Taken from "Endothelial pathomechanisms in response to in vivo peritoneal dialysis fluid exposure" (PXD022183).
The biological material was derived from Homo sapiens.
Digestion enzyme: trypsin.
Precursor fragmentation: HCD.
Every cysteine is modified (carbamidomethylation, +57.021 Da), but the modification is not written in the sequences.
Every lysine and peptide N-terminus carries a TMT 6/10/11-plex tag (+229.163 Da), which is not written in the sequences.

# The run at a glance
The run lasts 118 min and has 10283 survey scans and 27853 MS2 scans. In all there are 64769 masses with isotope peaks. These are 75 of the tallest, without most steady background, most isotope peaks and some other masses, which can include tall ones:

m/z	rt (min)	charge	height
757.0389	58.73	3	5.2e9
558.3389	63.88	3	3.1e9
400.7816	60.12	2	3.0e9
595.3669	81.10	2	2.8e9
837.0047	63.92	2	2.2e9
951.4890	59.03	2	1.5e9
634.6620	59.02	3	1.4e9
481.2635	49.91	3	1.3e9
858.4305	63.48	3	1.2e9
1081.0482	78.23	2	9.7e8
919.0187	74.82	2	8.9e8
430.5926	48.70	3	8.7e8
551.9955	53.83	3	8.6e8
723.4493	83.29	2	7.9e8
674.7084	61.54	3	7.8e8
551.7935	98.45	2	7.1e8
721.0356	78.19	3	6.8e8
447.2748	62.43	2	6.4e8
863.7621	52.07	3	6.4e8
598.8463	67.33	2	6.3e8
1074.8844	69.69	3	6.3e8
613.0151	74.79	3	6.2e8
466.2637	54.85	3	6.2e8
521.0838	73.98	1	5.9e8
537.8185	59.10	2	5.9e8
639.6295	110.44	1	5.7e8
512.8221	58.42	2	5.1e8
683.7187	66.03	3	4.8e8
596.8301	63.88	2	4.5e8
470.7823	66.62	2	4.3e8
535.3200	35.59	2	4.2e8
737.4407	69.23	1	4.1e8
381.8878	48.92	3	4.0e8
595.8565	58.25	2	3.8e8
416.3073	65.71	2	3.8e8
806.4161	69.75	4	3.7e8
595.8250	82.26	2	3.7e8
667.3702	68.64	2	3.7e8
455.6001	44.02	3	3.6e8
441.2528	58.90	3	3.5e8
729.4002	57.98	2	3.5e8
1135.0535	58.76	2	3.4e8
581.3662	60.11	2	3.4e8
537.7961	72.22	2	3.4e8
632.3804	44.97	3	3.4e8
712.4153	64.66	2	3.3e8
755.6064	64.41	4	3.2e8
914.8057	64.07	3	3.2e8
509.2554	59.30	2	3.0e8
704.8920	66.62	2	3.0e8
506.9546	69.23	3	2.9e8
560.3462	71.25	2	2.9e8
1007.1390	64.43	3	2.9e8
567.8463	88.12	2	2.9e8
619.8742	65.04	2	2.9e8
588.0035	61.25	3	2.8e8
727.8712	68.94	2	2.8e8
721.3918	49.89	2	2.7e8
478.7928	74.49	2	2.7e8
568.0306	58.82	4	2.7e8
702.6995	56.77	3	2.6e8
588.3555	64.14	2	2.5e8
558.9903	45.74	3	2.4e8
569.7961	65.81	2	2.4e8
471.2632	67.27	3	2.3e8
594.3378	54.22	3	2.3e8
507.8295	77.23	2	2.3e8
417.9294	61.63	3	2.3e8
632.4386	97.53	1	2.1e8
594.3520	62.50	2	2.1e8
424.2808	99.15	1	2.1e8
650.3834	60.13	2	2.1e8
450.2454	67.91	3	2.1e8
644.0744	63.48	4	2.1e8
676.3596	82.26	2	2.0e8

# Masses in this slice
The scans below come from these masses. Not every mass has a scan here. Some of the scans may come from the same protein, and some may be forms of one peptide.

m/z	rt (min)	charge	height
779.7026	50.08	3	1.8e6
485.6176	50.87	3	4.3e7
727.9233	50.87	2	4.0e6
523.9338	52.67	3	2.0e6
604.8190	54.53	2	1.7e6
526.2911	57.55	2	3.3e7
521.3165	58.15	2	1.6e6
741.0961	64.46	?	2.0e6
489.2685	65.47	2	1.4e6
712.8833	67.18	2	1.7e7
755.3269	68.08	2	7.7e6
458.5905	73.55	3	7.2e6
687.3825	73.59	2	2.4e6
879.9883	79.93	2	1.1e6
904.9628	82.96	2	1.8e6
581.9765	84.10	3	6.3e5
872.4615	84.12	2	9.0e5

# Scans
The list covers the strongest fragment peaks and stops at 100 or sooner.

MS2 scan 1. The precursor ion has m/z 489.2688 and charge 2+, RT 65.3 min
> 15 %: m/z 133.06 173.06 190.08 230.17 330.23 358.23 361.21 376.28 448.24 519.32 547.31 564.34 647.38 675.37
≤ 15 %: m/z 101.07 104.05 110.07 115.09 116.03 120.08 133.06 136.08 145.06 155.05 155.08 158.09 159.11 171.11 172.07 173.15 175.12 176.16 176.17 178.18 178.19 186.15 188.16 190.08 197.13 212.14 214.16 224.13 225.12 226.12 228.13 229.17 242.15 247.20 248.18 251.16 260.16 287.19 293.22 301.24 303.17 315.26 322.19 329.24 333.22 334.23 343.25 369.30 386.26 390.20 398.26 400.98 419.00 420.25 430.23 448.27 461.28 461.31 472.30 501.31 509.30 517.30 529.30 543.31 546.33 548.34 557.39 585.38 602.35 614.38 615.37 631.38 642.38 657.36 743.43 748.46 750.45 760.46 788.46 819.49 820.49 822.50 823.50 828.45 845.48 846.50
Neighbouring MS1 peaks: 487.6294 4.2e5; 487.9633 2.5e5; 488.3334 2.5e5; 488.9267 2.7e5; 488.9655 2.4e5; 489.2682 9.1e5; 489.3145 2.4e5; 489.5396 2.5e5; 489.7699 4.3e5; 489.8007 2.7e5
Identified fragments: y1 +N (133.06); y2 +G (190.08); y3 +L (303.17); b1 +M (361.21); b2 +S (448.24); b3 +V (547.31); b4 +Q (675.37); b5 +L (788.46); b6 +G (845.48); y1-NH3 (116.03); y2-H2O (172.07); y2-NH3 (173.06); b2-H2O (430.23); b3-H2O (529.30); b4-H2O (657.36); b6-NH3 (828.45); a1 (333.22); a2 (420.25); a3 (519.32); a4 (647.38); a5 (760.46); int LG (171.11); int QL-CO (214.16); int VQ (228.13); int QL (242.15); Imm-Q (101.07); Imm-M (104.05); cleaved tag (230.17)
Peptide call: MSVQLGN (confidence 0.98)
Protein: Asporin (ASPN, Q9BXN1)

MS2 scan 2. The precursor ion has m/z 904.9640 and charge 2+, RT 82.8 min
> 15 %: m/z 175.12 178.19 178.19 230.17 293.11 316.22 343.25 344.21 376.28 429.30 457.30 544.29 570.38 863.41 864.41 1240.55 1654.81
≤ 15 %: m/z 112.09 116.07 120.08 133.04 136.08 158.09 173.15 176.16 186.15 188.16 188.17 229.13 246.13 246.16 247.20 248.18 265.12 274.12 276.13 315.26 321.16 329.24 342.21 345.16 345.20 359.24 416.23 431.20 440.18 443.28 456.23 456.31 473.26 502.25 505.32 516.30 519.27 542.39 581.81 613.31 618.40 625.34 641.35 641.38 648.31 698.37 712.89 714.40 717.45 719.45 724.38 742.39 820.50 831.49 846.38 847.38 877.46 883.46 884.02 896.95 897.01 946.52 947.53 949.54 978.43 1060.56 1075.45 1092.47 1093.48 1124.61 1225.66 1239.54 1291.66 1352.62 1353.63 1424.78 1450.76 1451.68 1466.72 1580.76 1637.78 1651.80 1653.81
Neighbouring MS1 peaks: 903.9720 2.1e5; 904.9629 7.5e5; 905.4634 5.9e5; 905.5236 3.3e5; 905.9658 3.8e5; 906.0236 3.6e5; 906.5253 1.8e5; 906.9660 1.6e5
Identified fragments: y1 +R (175.12); y2 +A (246.16); y3 +L (359.24); y4 +C (519.27); y5 +E (648.31); y7 +NT (863.41); y8 +D (978.43); y9 +N (1092.47); y10 +F (1239.54); y11 +L (1352.62); b1 +N (344.21); b2 +L (457.30); b3 +L (570.38); b4 +F (717.45); b5 +N (831.49); b6 +D (946.52); b7 +N (1060.56); y1-NH3 (158.09); y2-NH3 (229.13); y3-NH3 (342.21); y4-NH3 (502.25); y7-NH3 (846.38); y9-NH3 (1075.45); a1 (316.22); a2 (429.30); a3 (542.39); int CLA (345.16); Imm-R-NH3 (112.09); Imm-F (120.08); Imm-C(cam) (133.04); cleaved tag (230.17)
Peptide call: NLLFNDNTECLAR (confidence 0.99)
Protein: Lactotransferrin (LTF, P02788)

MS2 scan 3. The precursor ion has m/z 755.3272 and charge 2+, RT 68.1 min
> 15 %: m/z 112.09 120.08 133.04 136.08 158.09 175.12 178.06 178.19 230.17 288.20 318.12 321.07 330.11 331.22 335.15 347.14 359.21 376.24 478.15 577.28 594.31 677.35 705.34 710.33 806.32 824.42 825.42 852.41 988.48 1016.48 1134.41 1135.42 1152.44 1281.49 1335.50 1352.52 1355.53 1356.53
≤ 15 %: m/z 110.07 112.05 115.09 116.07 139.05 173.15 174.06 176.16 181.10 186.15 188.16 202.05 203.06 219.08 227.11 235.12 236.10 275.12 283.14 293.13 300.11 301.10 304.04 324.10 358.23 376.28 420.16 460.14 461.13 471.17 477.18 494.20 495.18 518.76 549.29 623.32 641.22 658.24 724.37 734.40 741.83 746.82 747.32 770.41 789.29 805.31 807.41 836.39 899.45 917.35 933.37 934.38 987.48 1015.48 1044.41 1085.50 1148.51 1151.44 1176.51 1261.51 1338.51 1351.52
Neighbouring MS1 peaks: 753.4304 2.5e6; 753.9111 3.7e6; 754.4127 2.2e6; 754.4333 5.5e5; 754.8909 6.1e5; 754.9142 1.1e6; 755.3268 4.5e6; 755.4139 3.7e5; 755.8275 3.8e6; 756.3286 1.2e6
Identified fragments: y1 +R (175.12); y2 +C (335.15); y3 +C (495.18); y4 +Y (658.24); y5 +F (805.31); y6 +Q (933.37); y7 +W[Dioxidation] (1151.44); b1 +E (359.21); b2 +W[Dioxidation] (577.28); b3 +Q (705.34); b4 +F (852.41); b5 +Y (1015.48); y1-NH3 (158.09); y2-NH3 (318.12); y3-NH3 (478.15); y4-NH3 (641.22); y7-NH3 (1134.41); a1 (331.22); a2 (549.29); a3 (677.35); a4 (824.42); a5 (987.48); int FYC (471.17); int W[Dioxidation]QF (494.20); Imm-R-NH3 (112.09); Imm-F (120.08); Imm-C(cam) (133.04); Imm-Y (136.08); cleaved tag (230.17)
Peptide call: EW[Dioxidation]QFYCCR (confidence 0.90)
Protein: Dermatopontin (DPT, Q07507)

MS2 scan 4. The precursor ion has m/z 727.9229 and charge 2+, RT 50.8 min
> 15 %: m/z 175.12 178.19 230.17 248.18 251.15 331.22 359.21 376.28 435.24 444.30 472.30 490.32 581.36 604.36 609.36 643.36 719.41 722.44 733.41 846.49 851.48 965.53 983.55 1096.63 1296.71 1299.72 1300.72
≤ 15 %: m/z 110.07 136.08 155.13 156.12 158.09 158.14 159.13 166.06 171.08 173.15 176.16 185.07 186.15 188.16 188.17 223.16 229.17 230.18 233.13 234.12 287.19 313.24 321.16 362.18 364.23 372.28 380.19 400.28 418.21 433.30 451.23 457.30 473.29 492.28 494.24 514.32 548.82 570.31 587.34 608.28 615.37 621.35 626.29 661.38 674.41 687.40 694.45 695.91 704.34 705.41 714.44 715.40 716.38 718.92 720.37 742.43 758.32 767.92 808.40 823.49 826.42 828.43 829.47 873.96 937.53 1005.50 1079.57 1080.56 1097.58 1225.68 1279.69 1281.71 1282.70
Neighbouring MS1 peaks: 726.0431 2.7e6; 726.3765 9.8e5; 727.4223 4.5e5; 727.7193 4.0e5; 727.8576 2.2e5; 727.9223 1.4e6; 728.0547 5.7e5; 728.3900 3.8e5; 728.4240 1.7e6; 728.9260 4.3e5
Identified fragments: y1 +K (376.28); y2 +N (490.32); y3 +N (604.36); y4 +E (733.41); y5 +L (846.49); y6 +H (983.55); y6 2+ (492.28); y7 +I (1096.63); y7 2+ (548.82); b1 +E (359.21); b2 +I (472.30); b3 +H (609.36); b4 +L (722.44); b5 +E (851.48); b6 +N (965.53); b7 +N (1079.57); y2-NH3 (473.29); y3-NH3 (587.34); y4-H2O (715.40); y4-NH3 (716.38); y5-NH3 (829.47); a1 (331.22); a2 (444.30); a3 (581.36); a4 (694.45); a5 (823.49); a6 (937.53); p-H2O 2+ (718.92); p-NH3 2+ (719.41); int IH-CO (223.16); int IH (251.15); int HLE-H2O (362.18); int IHL (364.23); int HLE (380.19); int HLEN (494.24); Imm-H (110.07); cleaved tag (230.17)
Peptide call: EIHLENNK (confidence 0.99)
Protein: Asporin (ASPN, Q9BXN1)

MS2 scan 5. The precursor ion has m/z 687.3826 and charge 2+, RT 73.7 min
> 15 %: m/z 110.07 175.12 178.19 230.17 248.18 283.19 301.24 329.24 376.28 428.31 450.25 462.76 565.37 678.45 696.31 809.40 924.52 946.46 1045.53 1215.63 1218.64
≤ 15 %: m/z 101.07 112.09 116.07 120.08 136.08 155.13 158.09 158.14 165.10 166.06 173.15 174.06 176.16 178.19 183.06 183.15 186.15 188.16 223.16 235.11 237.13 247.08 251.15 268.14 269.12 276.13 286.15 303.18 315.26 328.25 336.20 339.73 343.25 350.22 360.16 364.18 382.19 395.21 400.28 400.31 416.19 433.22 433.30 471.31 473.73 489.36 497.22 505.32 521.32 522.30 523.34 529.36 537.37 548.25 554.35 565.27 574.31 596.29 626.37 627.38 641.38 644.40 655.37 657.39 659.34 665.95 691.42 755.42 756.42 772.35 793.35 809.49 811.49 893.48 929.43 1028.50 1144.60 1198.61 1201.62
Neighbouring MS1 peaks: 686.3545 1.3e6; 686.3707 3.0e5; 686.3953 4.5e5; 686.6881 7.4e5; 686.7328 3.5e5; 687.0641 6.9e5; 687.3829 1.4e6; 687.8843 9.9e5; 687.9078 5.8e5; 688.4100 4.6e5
Identified fragments: y1 +R (175.12); y2 +Q (303.18); y3 +F (450.25); y4 +D (565.27); y5 +M (696.31); y6 +I (809.40); y7 +H (946.46); y7 2+ (473.73); y8 +V (1045.53); b1 +V (329.24); b2 +V (428.31); b3 +H (565.37); b4 +I (678.45); b4 2+ (339.73); b5 +M (809.49); b6 +D (924.52); b6 2+ (462.76); y1-NH3 (158.09); y2-NH3 (286.15); y3-NH3 (433.22); y4-NH3 (548.25); y7-NH3 (929.43); y8-NH3 (1028.50); a1 (301.24); a2 (400.31); a3 (537.37); int HI-CO (223.16); int VH (237.13); int MD (247.08); int HI (251.15); int FQ (276.13); int VHI (350.22); int IMD (360.16); int HIM (382.19); int HIMD (497.22); Imm-Q (101.07); Imm-H (110.07); Imm-R-NH3 (112.09); Imm-F (120.08); cleaved tag (230.17)
Peptide call: VVHIMDFQR (confidence 0.99)
Protein: Matrin-3 (MATR3, P43243)

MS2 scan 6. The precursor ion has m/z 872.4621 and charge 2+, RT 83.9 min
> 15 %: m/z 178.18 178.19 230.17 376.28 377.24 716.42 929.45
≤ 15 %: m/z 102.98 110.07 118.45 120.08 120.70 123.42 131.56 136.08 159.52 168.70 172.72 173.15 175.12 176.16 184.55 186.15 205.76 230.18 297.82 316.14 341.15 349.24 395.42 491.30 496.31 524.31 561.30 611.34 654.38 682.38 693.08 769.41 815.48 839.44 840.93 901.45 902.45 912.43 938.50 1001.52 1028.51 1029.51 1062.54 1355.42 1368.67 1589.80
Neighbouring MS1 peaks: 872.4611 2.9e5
Identified fragments: y1 +K (376.28); y2 +D (491.30); y5 +PGA (716.42); y6 +V (815.48); y8 +SC (1062.54); b1 +F (377.24); b2 +F (524.31); b3 +S (611.34); b4 +A (682.38); b5 +S (769.41); b6 +C (929.45); b7 +V (1028.51); a1 (349.24); a2 (496.31); a4 (654.38); a6 (901.45); int PGAD (341.15); Imm-F (120.08); cleaved tag (230.17)
Peptide call: FFSASCVPGADK (confidence 0.99)
Protein: Lactotransferrin (LTF, P02788)

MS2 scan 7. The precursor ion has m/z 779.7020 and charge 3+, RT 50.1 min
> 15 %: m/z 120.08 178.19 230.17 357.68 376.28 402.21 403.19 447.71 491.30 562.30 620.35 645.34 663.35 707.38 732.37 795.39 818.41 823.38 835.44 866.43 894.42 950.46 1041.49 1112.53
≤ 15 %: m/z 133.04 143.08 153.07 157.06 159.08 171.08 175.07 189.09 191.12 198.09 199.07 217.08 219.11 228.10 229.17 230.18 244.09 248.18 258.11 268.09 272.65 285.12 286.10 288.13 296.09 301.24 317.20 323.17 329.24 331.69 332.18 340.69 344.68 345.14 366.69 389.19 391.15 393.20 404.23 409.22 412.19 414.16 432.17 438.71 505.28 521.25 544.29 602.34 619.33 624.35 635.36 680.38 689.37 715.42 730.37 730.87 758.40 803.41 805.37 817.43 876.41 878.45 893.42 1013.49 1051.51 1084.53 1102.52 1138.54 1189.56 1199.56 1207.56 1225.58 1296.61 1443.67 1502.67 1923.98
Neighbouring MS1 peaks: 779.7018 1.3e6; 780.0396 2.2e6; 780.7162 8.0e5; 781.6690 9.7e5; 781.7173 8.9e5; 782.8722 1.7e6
Identified fragments: y1 +K (376.28); y2 +D (491.30); y3 +E (620.35); y4 +S (707.38); y5 +Q (835.44); y6 +D (950.46); y7 +T (1051.51); y8 +S (1138.54); y9 +S (1225.58); y10 +A (1296.61); b1 +S (317.20); b2 +S (404.23); b3 +T (505.28); b4 +G (562.30); b5 +T (663.35); b6 +C (823.38); b7 +A (894.42); b8 +F (1041.49); b9 +A (1112.53); b10 +S (1199.56); b13 +STD (1502.67); y3-H2O (602.34); y4-H2O (689.37); y5-H2O (817.43); y5-NH3 (818.41); y5-H2O 2+ (409.22); y9-H2O (1207.56); b4-H2O (544.29); b5-H2O (645.34); b6-H2O (805.37); b7-H2O (876.41); a5 (635.36); a6 (795.39); a7 (866.43); a8 (1013.49); a9 (1084.53); int SS-H2O (157.06); int TG (159.08); int ST-H2O (171.08); int SS (175.07); int ST (189.09); int AF-CO (191.12); int TD-H2O (199.07); int TD (217.08); int AF (219.11); int DQ (244.09); int TDQ (345.14); int SSTD (391.15); int STDQ (432.17); Imm-F (120.08); Imm-C(cam) (133.04); cleaved tag (230.17)
Peptide call: SSTGTCAFASSTDQSEDK (confidence 0.99)
Protein: BTB/POZ domain-containing protein KCTD12 (KCTD12, Q96CX2)

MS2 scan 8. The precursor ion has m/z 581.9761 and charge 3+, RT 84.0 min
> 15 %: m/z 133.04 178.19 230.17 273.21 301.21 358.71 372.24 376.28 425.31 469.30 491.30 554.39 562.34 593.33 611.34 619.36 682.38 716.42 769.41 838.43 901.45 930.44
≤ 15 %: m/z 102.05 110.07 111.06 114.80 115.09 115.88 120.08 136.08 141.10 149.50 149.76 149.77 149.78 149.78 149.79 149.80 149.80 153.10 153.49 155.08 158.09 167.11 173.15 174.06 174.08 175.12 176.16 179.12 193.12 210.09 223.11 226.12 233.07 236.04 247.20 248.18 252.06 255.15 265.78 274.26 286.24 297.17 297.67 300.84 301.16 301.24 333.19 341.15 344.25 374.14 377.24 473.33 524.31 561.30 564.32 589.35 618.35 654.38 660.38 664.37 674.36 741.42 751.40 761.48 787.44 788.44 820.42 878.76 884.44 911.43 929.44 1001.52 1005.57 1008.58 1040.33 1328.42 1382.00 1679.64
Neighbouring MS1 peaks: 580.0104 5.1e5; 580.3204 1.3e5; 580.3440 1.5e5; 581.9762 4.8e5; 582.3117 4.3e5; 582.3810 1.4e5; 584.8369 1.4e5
Same neutral mass as scan 6, in a different charge state and at about the same time. Shared peaks include scan 6's b2, b3, b4, b5, b6, y1, y2 and y5.
Identified fragments: y1 +K (376.28); y2 +D (491.30); y3 +A (562.34); y4 +G (619.36); y5 +P (716.42); y5 2+ (358.71); b1 +F (377.24); b2 +F (524.31); b3 +S (611.34); b4 +A (682.38); b5 +S (769.41); b6 +C (929.44); b3-H2O (593.33); b4-H2O (664.37); b5-H2O (751.40); b6-H2O (911.43); a4 (654.38); a5 (741.42); a6 (901.45); int PGA (226.12); int PGAD (341.15); Imm-F (120.08); Imm-C(cam) (133.04); cleaved tag (230.17)
Peptide call: FFSASCVPGADK (confidence 0.99)
Protein: Lactotransferrin (LTF, P02788)

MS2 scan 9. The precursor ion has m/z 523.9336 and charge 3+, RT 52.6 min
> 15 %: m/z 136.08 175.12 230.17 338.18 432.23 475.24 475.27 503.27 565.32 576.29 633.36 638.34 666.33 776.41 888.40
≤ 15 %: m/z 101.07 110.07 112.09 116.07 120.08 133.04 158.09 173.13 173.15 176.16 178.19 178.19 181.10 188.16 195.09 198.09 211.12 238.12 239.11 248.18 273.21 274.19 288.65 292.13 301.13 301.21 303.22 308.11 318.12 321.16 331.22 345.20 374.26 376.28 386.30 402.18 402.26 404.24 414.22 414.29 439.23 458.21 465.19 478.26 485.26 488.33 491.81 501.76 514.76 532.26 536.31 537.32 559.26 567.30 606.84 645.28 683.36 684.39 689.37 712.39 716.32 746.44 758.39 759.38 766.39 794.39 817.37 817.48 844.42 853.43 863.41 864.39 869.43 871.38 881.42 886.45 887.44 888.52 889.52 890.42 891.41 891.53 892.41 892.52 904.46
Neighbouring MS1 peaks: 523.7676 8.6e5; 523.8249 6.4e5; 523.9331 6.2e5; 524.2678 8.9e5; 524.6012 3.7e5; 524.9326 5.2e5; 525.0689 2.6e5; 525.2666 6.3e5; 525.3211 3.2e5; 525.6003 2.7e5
Identified fragments: y1 +R (175.12); y2 +Y (338.18); y3 +H (475.24); y3 2+ (238.12); y4 +T (576.29); y4 2+ (288.65); y5 +I (689.37); y6 +S (776.41); y7 +Q (904.46); b1 +D (345.20); b2 +S (432.23); b3 +A (503.27); b4 +Y (666.33); b5 +Q (794.39); b6 +S (881.42); y1-NH3 (158.09); y2-NH3 (321.16); y3-NH3 (458.21); y4-NH3 (559.26); y6-H2O (758.39); y6-NH3 (759.38); y7-H2O (886.45); y7-NH3 (887.44); b2-H2O (414.22); b3-H2O (485.26); b6-H2O (863.41); b6-NH3 (864.39); a2 (404.24); a3 (475.27); a4 (638.34); a5 (766.39); a6 (853.43); int TH-CO (211.12); int TH (239.11); int YQ (292.13); int HY (301.13); int THY (402.18); int SITH (439.23); Imm-Q (101.07); Imm-H (110.07); Imm-R-NH3 (112.09); Imm-Y (136.08); cleaved tag (230.17)
Peptide call: DSAYQSITHYR (confidence 0.99)
Protein: Emerin (EMD, P50402)

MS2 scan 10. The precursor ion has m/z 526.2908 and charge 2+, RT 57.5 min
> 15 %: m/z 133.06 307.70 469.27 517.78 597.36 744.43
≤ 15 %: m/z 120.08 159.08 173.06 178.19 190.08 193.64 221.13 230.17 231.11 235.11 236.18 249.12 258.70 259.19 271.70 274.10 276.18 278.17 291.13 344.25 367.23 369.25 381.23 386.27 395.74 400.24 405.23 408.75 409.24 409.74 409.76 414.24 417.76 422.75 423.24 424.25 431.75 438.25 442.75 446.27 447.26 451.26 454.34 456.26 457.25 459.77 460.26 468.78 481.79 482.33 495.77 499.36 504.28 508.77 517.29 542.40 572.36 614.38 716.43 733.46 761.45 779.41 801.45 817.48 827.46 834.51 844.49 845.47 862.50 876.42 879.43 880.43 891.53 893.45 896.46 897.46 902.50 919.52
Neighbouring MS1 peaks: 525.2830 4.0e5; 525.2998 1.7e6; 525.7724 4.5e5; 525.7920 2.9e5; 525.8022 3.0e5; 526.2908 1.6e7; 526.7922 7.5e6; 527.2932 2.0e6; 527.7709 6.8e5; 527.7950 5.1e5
Identified fragments: y1 +N (133.06); y2 +G (190.08); y3 +T (291.13); b1 +R (386.27); b2 +L (499.36); b3 +D (614.38); b4 +F (761.45); b4 2+ (381.23); b5 +T (862.50); b5 2+ (431.75); b6 +G (919.52); b6 2+ (460.26); y2-NH3 (173.06); y3-NH3 (274.10); b2-NH3 (482.33); b3-NH3 (597.36); b4-NH3 (744.43); b5-H2O (844.49); b5-NH3 (845.47); b5-H2O 2+ (422.75); b5-NH3 2+ (423.24); b6-NH3 (902.50); b6-H2O 2+ (451.26); a4 (733.46); a5 (834.51); a6 (891.53); p-H2O 2+ (517.29); p-NH3 2+ (517.78); int TG (159.08); int FT-CO (221.13); int FT-H2O (231.11); int FT (249.12); Imm-F (120.08); cleaved tag (230.17)
Peptide call: RLDFTGN (confidence 0.99)
Protein: Mimecan (OGN, P20774)

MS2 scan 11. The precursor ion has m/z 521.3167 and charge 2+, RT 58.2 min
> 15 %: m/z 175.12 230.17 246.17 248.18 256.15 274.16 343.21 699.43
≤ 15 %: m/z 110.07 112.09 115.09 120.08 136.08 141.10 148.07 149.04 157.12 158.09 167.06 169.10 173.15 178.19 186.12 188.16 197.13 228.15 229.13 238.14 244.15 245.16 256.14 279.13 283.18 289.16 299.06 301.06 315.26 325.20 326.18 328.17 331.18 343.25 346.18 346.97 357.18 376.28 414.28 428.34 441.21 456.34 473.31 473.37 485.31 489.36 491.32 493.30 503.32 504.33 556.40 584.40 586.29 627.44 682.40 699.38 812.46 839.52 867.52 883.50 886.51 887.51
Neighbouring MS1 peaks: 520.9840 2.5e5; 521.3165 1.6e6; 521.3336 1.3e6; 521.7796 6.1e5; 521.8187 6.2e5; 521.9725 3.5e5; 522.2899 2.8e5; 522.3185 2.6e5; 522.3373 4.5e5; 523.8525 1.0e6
Identified fragments: y1 +R (175.12); y3 +PA (343.21); y5 +QD (586.29); y6 +L (699.38); b1 +L (343.25); b2 +L (456.34); b3 +Q (584.40); b4 +D (699.43); b6 +PA (867.52); y1-NH3 (158.09); y2-NH3 (229.13); y3-H2O (325.20); y3-NH3 (326.18); y4-NH3 (441.21); b4-NH3 (682.40); a1 (315.26); a2 (428.34); a3 (556.40); a6 (839.52); int LQD (357.18); Imm-R-NH3 (112.09); cleaved tag (230.17)
Peptide call: LLQDPAR (confidence 0.55)
Protein: Transmembrane and ubiquitin-like domain-containing protein 2 (TMUB2, Q71RG4), if the peptide is right

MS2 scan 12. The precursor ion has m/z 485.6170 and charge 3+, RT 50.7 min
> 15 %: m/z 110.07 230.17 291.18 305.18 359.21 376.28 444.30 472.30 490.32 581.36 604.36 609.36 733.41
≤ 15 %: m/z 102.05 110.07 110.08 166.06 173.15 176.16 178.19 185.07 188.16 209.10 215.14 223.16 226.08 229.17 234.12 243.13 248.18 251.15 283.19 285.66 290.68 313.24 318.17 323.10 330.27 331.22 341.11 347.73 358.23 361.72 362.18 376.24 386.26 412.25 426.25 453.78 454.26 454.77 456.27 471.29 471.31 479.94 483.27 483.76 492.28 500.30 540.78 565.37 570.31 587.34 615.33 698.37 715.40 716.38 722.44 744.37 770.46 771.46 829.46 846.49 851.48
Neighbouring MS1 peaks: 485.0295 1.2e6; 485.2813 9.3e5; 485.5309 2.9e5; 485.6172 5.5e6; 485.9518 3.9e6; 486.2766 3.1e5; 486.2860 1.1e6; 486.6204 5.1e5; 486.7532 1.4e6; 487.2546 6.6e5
The same neutral mass as scan 4, at another charge and at about the same time. The peaks in common include that scan's b4, b5, y1, y2, y3, y4, y5 and y6 2+.
Identified fragments: y1 +K (376.28); y2 +N (490.32); y3 +N (604.36); y4 +E (733.41); y5 +L (846.49); y6 2+ +H (492.28); b1 +E (359.21); b2 +I (472.30); b3 +H (609.36); b3 2+ (305.18); b4 +L (722.44); b4 2+ (361.72); b5 +E (851.48); b5 2+ (426.25); b6 2+ +N (483.27); y3-NH3 (587.34); y4-H2O (715.40); y4-NH3 (716.38); y5-NH3 (829.46); y6-NH3 2+ (483.76); a1 (331.22); a2 (444.30); a3 (581.36); p-NH3 3+ (479.94); int LE-CO (215.14); int IH-CO (223.16); int LE (243.13); int IH (251.15); Imm-E (102.05); Imm-H (110.07); cleaved tag (230.17)
Peptide call: EIHLENNK (confidence 0.99)
Protein: Asporin (ASPN, Q9BXN1)

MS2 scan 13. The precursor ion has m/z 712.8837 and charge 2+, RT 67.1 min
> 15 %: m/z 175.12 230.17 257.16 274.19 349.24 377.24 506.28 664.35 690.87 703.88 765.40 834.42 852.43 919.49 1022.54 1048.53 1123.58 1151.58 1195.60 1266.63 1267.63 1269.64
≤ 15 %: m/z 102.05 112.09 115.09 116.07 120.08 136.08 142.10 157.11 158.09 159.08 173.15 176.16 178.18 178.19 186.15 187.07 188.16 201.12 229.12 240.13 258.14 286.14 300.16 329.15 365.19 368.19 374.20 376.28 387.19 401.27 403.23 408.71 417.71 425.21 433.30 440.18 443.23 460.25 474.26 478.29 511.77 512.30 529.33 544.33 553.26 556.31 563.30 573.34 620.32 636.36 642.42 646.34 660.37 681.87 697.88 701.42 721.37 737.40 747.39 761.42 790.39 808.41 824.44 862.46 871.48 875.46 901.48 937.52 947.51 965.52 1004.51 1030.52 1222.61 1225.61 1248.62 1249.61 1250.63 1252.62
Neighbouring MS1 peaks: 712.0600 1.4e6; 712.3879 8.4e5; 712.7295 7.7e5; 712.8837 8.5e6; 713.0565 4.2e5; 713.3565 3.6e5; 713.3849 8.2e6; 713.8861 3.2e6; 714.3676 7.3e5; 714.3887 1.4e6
Identified fragments: y1 +R (175.12); y2 +V (274.19); y3 +E (403.23); y4 +G (460.25); y5 +L (573.34); y6 +S (660.37); y7 +T (761.42); y8 +T (862.46); y9 +G (919.49); y10 +E (1048.53); b1 +F (377.24); b2 +E (506.28); b3 +G (563.30); b4 +T (664.35); b5 +T (765.40); b6 +S (852.43); b7 +L (965.52); b8 +G (1022.54); b9 +E (1151.58); y1-H2O (157.11); y1-NH3 (158.09); y2-NH3 (257.16); y4-NH3 (443.23); y5-NH3 (556.31); y9-H2O (901.48); y10-H2O (1030.52); b4-H2O (646.34); b5-H2O (747.39); b6-H2O (834.42); b7-H2O (947.51); a1 (349.24); a2 (478.29); a4 (636.36); a5 (737.40); a6 (824.44); a7 (937.52); a9 (1123.58); p-H2O 2+ (703.88); int GT (159.08); int EG (187.07); int SL (201.12); int EV (229.12); int SLG-H2O (240.13); int SLG (258.14); int GEV (286.14); int LGE (300.16); int SLGE (387.19); Imm-E (102.05); Imm-R-NH3 (112.09); Imm-F (120.08); cleaved tag (230.17)
Peptide call: FEGTTSLGEVR (confidence 0.99)
Protein: Vacuolar protein sorting-associated protein 26B (VPS26B, Q4G0F5)

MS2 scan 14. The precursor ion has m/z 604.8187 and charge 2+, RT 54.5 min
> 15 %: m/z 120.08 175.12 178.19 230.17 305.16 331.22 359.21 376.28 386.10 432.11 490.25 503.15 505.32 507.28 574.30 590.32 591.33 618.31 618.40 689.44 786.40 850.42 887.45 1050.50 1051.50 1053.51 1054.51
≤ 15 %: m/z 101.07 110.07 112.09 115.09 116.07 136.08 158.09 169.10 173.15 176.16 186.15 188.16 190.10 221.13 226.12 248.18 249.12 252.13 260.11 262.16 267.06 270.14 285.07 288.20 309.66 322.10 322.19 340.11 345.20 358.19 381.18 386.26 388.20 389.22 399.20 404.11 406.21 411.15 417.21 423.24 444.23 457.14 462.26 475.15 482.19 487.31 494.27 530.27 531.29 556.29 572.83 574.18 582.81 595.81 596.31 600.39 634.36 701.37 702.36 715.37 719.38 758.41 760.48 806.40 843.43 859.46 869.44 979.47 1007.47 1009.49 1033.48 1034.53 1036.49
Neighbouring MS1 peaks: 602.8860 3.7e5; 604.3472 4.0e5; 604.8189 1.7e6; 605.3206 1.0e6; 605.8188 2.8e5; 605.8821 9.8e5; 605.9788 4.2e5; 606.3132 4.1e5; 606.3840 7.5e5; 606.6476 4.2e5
Identified fragments: y1 +R (175.12); y2 +F (322.19); y3 +T (423.24); y4 +A (494.27); y5 +P (591.33); y6 +Q (719.38); y7 +M (850.42); b1 +E (359.21); b2 +M (490.25); b3 +Q (618.31); b4 +P (715.37); b5 +A (786.40); b6 +T (887.45); b7 +F (1034.53); y1-NH3 (158.09); y2-NH3 (305.16); y3-NH3 (406.21); y5-NH3 (574.30); y6-H2O (701.37); y6-NH3 (702.36); b6-H2O (869.44); a1 (331.22); a2 (462.26); a3 (590.32); a5 (758.41); a6 (859.46); p-H2O 2+ (595.81); p-NH3 2+ (596.31); int PAT-H2O (252.13); int PAT (270.14); int PATF (417.21); Imm-Q (101.07); Imm-R-NH3 (112.09); Imm-F (120.08); cleaved tag (230.17)
Peptide call: EMQPATFR (confidence 0.99)
Protein: Asporin (ASPN, Q9BXN1)

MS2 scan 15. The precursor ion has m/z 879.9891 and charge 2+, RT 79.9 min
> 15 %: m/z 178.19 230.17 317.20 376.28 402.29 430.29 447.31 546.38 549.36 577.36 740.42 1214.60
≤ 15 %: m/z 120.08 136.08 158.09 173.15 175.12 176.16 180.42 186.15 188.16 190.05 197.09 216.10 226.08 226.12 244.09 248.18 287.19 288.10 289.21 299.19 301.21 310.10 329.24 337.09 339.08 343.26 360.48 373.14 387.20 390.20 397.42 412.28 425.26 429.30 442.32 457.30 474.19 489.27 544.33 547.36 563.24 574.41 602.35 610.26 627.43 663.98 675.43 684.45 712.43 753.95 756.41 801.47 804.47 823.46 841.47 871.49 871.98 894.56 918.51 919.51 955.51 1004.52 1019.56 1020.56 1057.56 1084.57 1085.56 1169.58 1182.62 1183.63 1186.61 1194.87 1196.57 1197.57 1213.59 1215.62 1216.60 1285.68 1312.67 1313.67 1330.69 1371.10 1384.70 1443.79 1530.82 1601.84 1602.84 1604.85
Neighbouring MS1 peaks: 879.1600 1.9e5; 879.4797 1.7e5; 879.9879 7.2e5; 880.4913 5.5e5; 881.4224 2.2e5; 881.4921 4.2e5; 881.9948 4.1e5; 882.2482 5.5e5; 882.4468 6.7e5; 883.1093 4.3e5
Identified fragments: y1 +K (376.28); y2 +A (447.31); y3 +V (546.38); y4 +E (675.43); y5 +E (804.47); y6 +N (918.51); y7 +T (1019.56); y8 +Y (1182.62); b1 +S (317.20); b2 +L (430.29); b3 +F (577.36); b4 +Y (740.42); b5 +T (841.47); b6 +N (955.51); b8 +EE (1213.59); b9 +V (1312.67); y2-H2O (429.30); b2-H2O (412.28); b5-H2O (823.46); b8-NH3 (1196.57); a1 (289.21); a2 (402.29); a3 (549.36); a4 (712.43); int TN (216.10); int NE-H2O (226.08); int NE (244.09); int NEE (373.14); int TNEE (474.19); Imm-F (120.08); Imm-Y (136.08); cleaved tag (230.17); y7 isotope (1020.56)
Peptide call: SLFYTNEEVAK (confidence 0.99)
Protein: Matrin-3 (MATR3, P43243)

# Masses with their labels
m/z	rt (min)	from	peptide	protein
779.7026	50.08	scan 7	SSTGTCAFASSTDQSEDK	KCTD12
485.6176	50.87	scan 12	EIHLENNK	ASPN
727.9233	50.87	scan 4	EIHLENNK	ASPN
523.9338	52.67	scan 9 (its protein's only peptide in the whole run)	DSAYQSITHYR	EMD (rests on one peptide)
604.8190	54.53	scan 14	EMQPATFR	ASPN
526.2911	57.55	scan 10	RLDFTGN	OGN
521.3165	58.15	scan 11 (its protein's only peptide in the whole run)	LLQDPAR (uncertain)	TMUB2, if the peptide is right (rests on one peptide)
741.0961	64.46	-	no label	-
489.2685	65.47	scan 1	MSVQLGN	ASPN
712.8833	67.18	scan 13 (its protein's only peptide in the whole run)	FEGTTSLGEVR	VPS26B (rests on one peptide)
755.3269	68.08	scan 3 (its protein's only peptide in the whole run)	EW[Dioxidation]QFYCCR	DPT (rests on one peptide)
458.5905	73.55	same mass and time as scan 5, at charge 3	VVHIMDFQR	MATR3
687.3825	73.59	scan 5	VVHIMDFQR	MATR3
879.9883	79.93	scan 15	SLFYTNEEVAK	MATR3
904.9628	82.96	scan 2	NLLFNDNTECLAR	LTF
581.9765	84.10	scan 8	FFSASCVPGADK	LTF
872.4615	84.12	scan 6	FFSASCVPGADK	LTF

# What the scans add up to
- Scans 1, 4, 12 and 14: 3 peptides of Asporin (ASPN, Q9BXN1). These scans cover residues 293-300, 358-365 and 371-377 of its 380 residues.
- Scans 2, 6 and 8: 2 peptides of Lactotransferrin (LTF, P02788). These scans cover residues 171-182 and 659-671 of its 710 residues.
- Scans 5 and 15: 2 peptides of Matrin-3 (MATR3, P43243). These scans cover residues 399-407 and 807-817 of its 847 residues.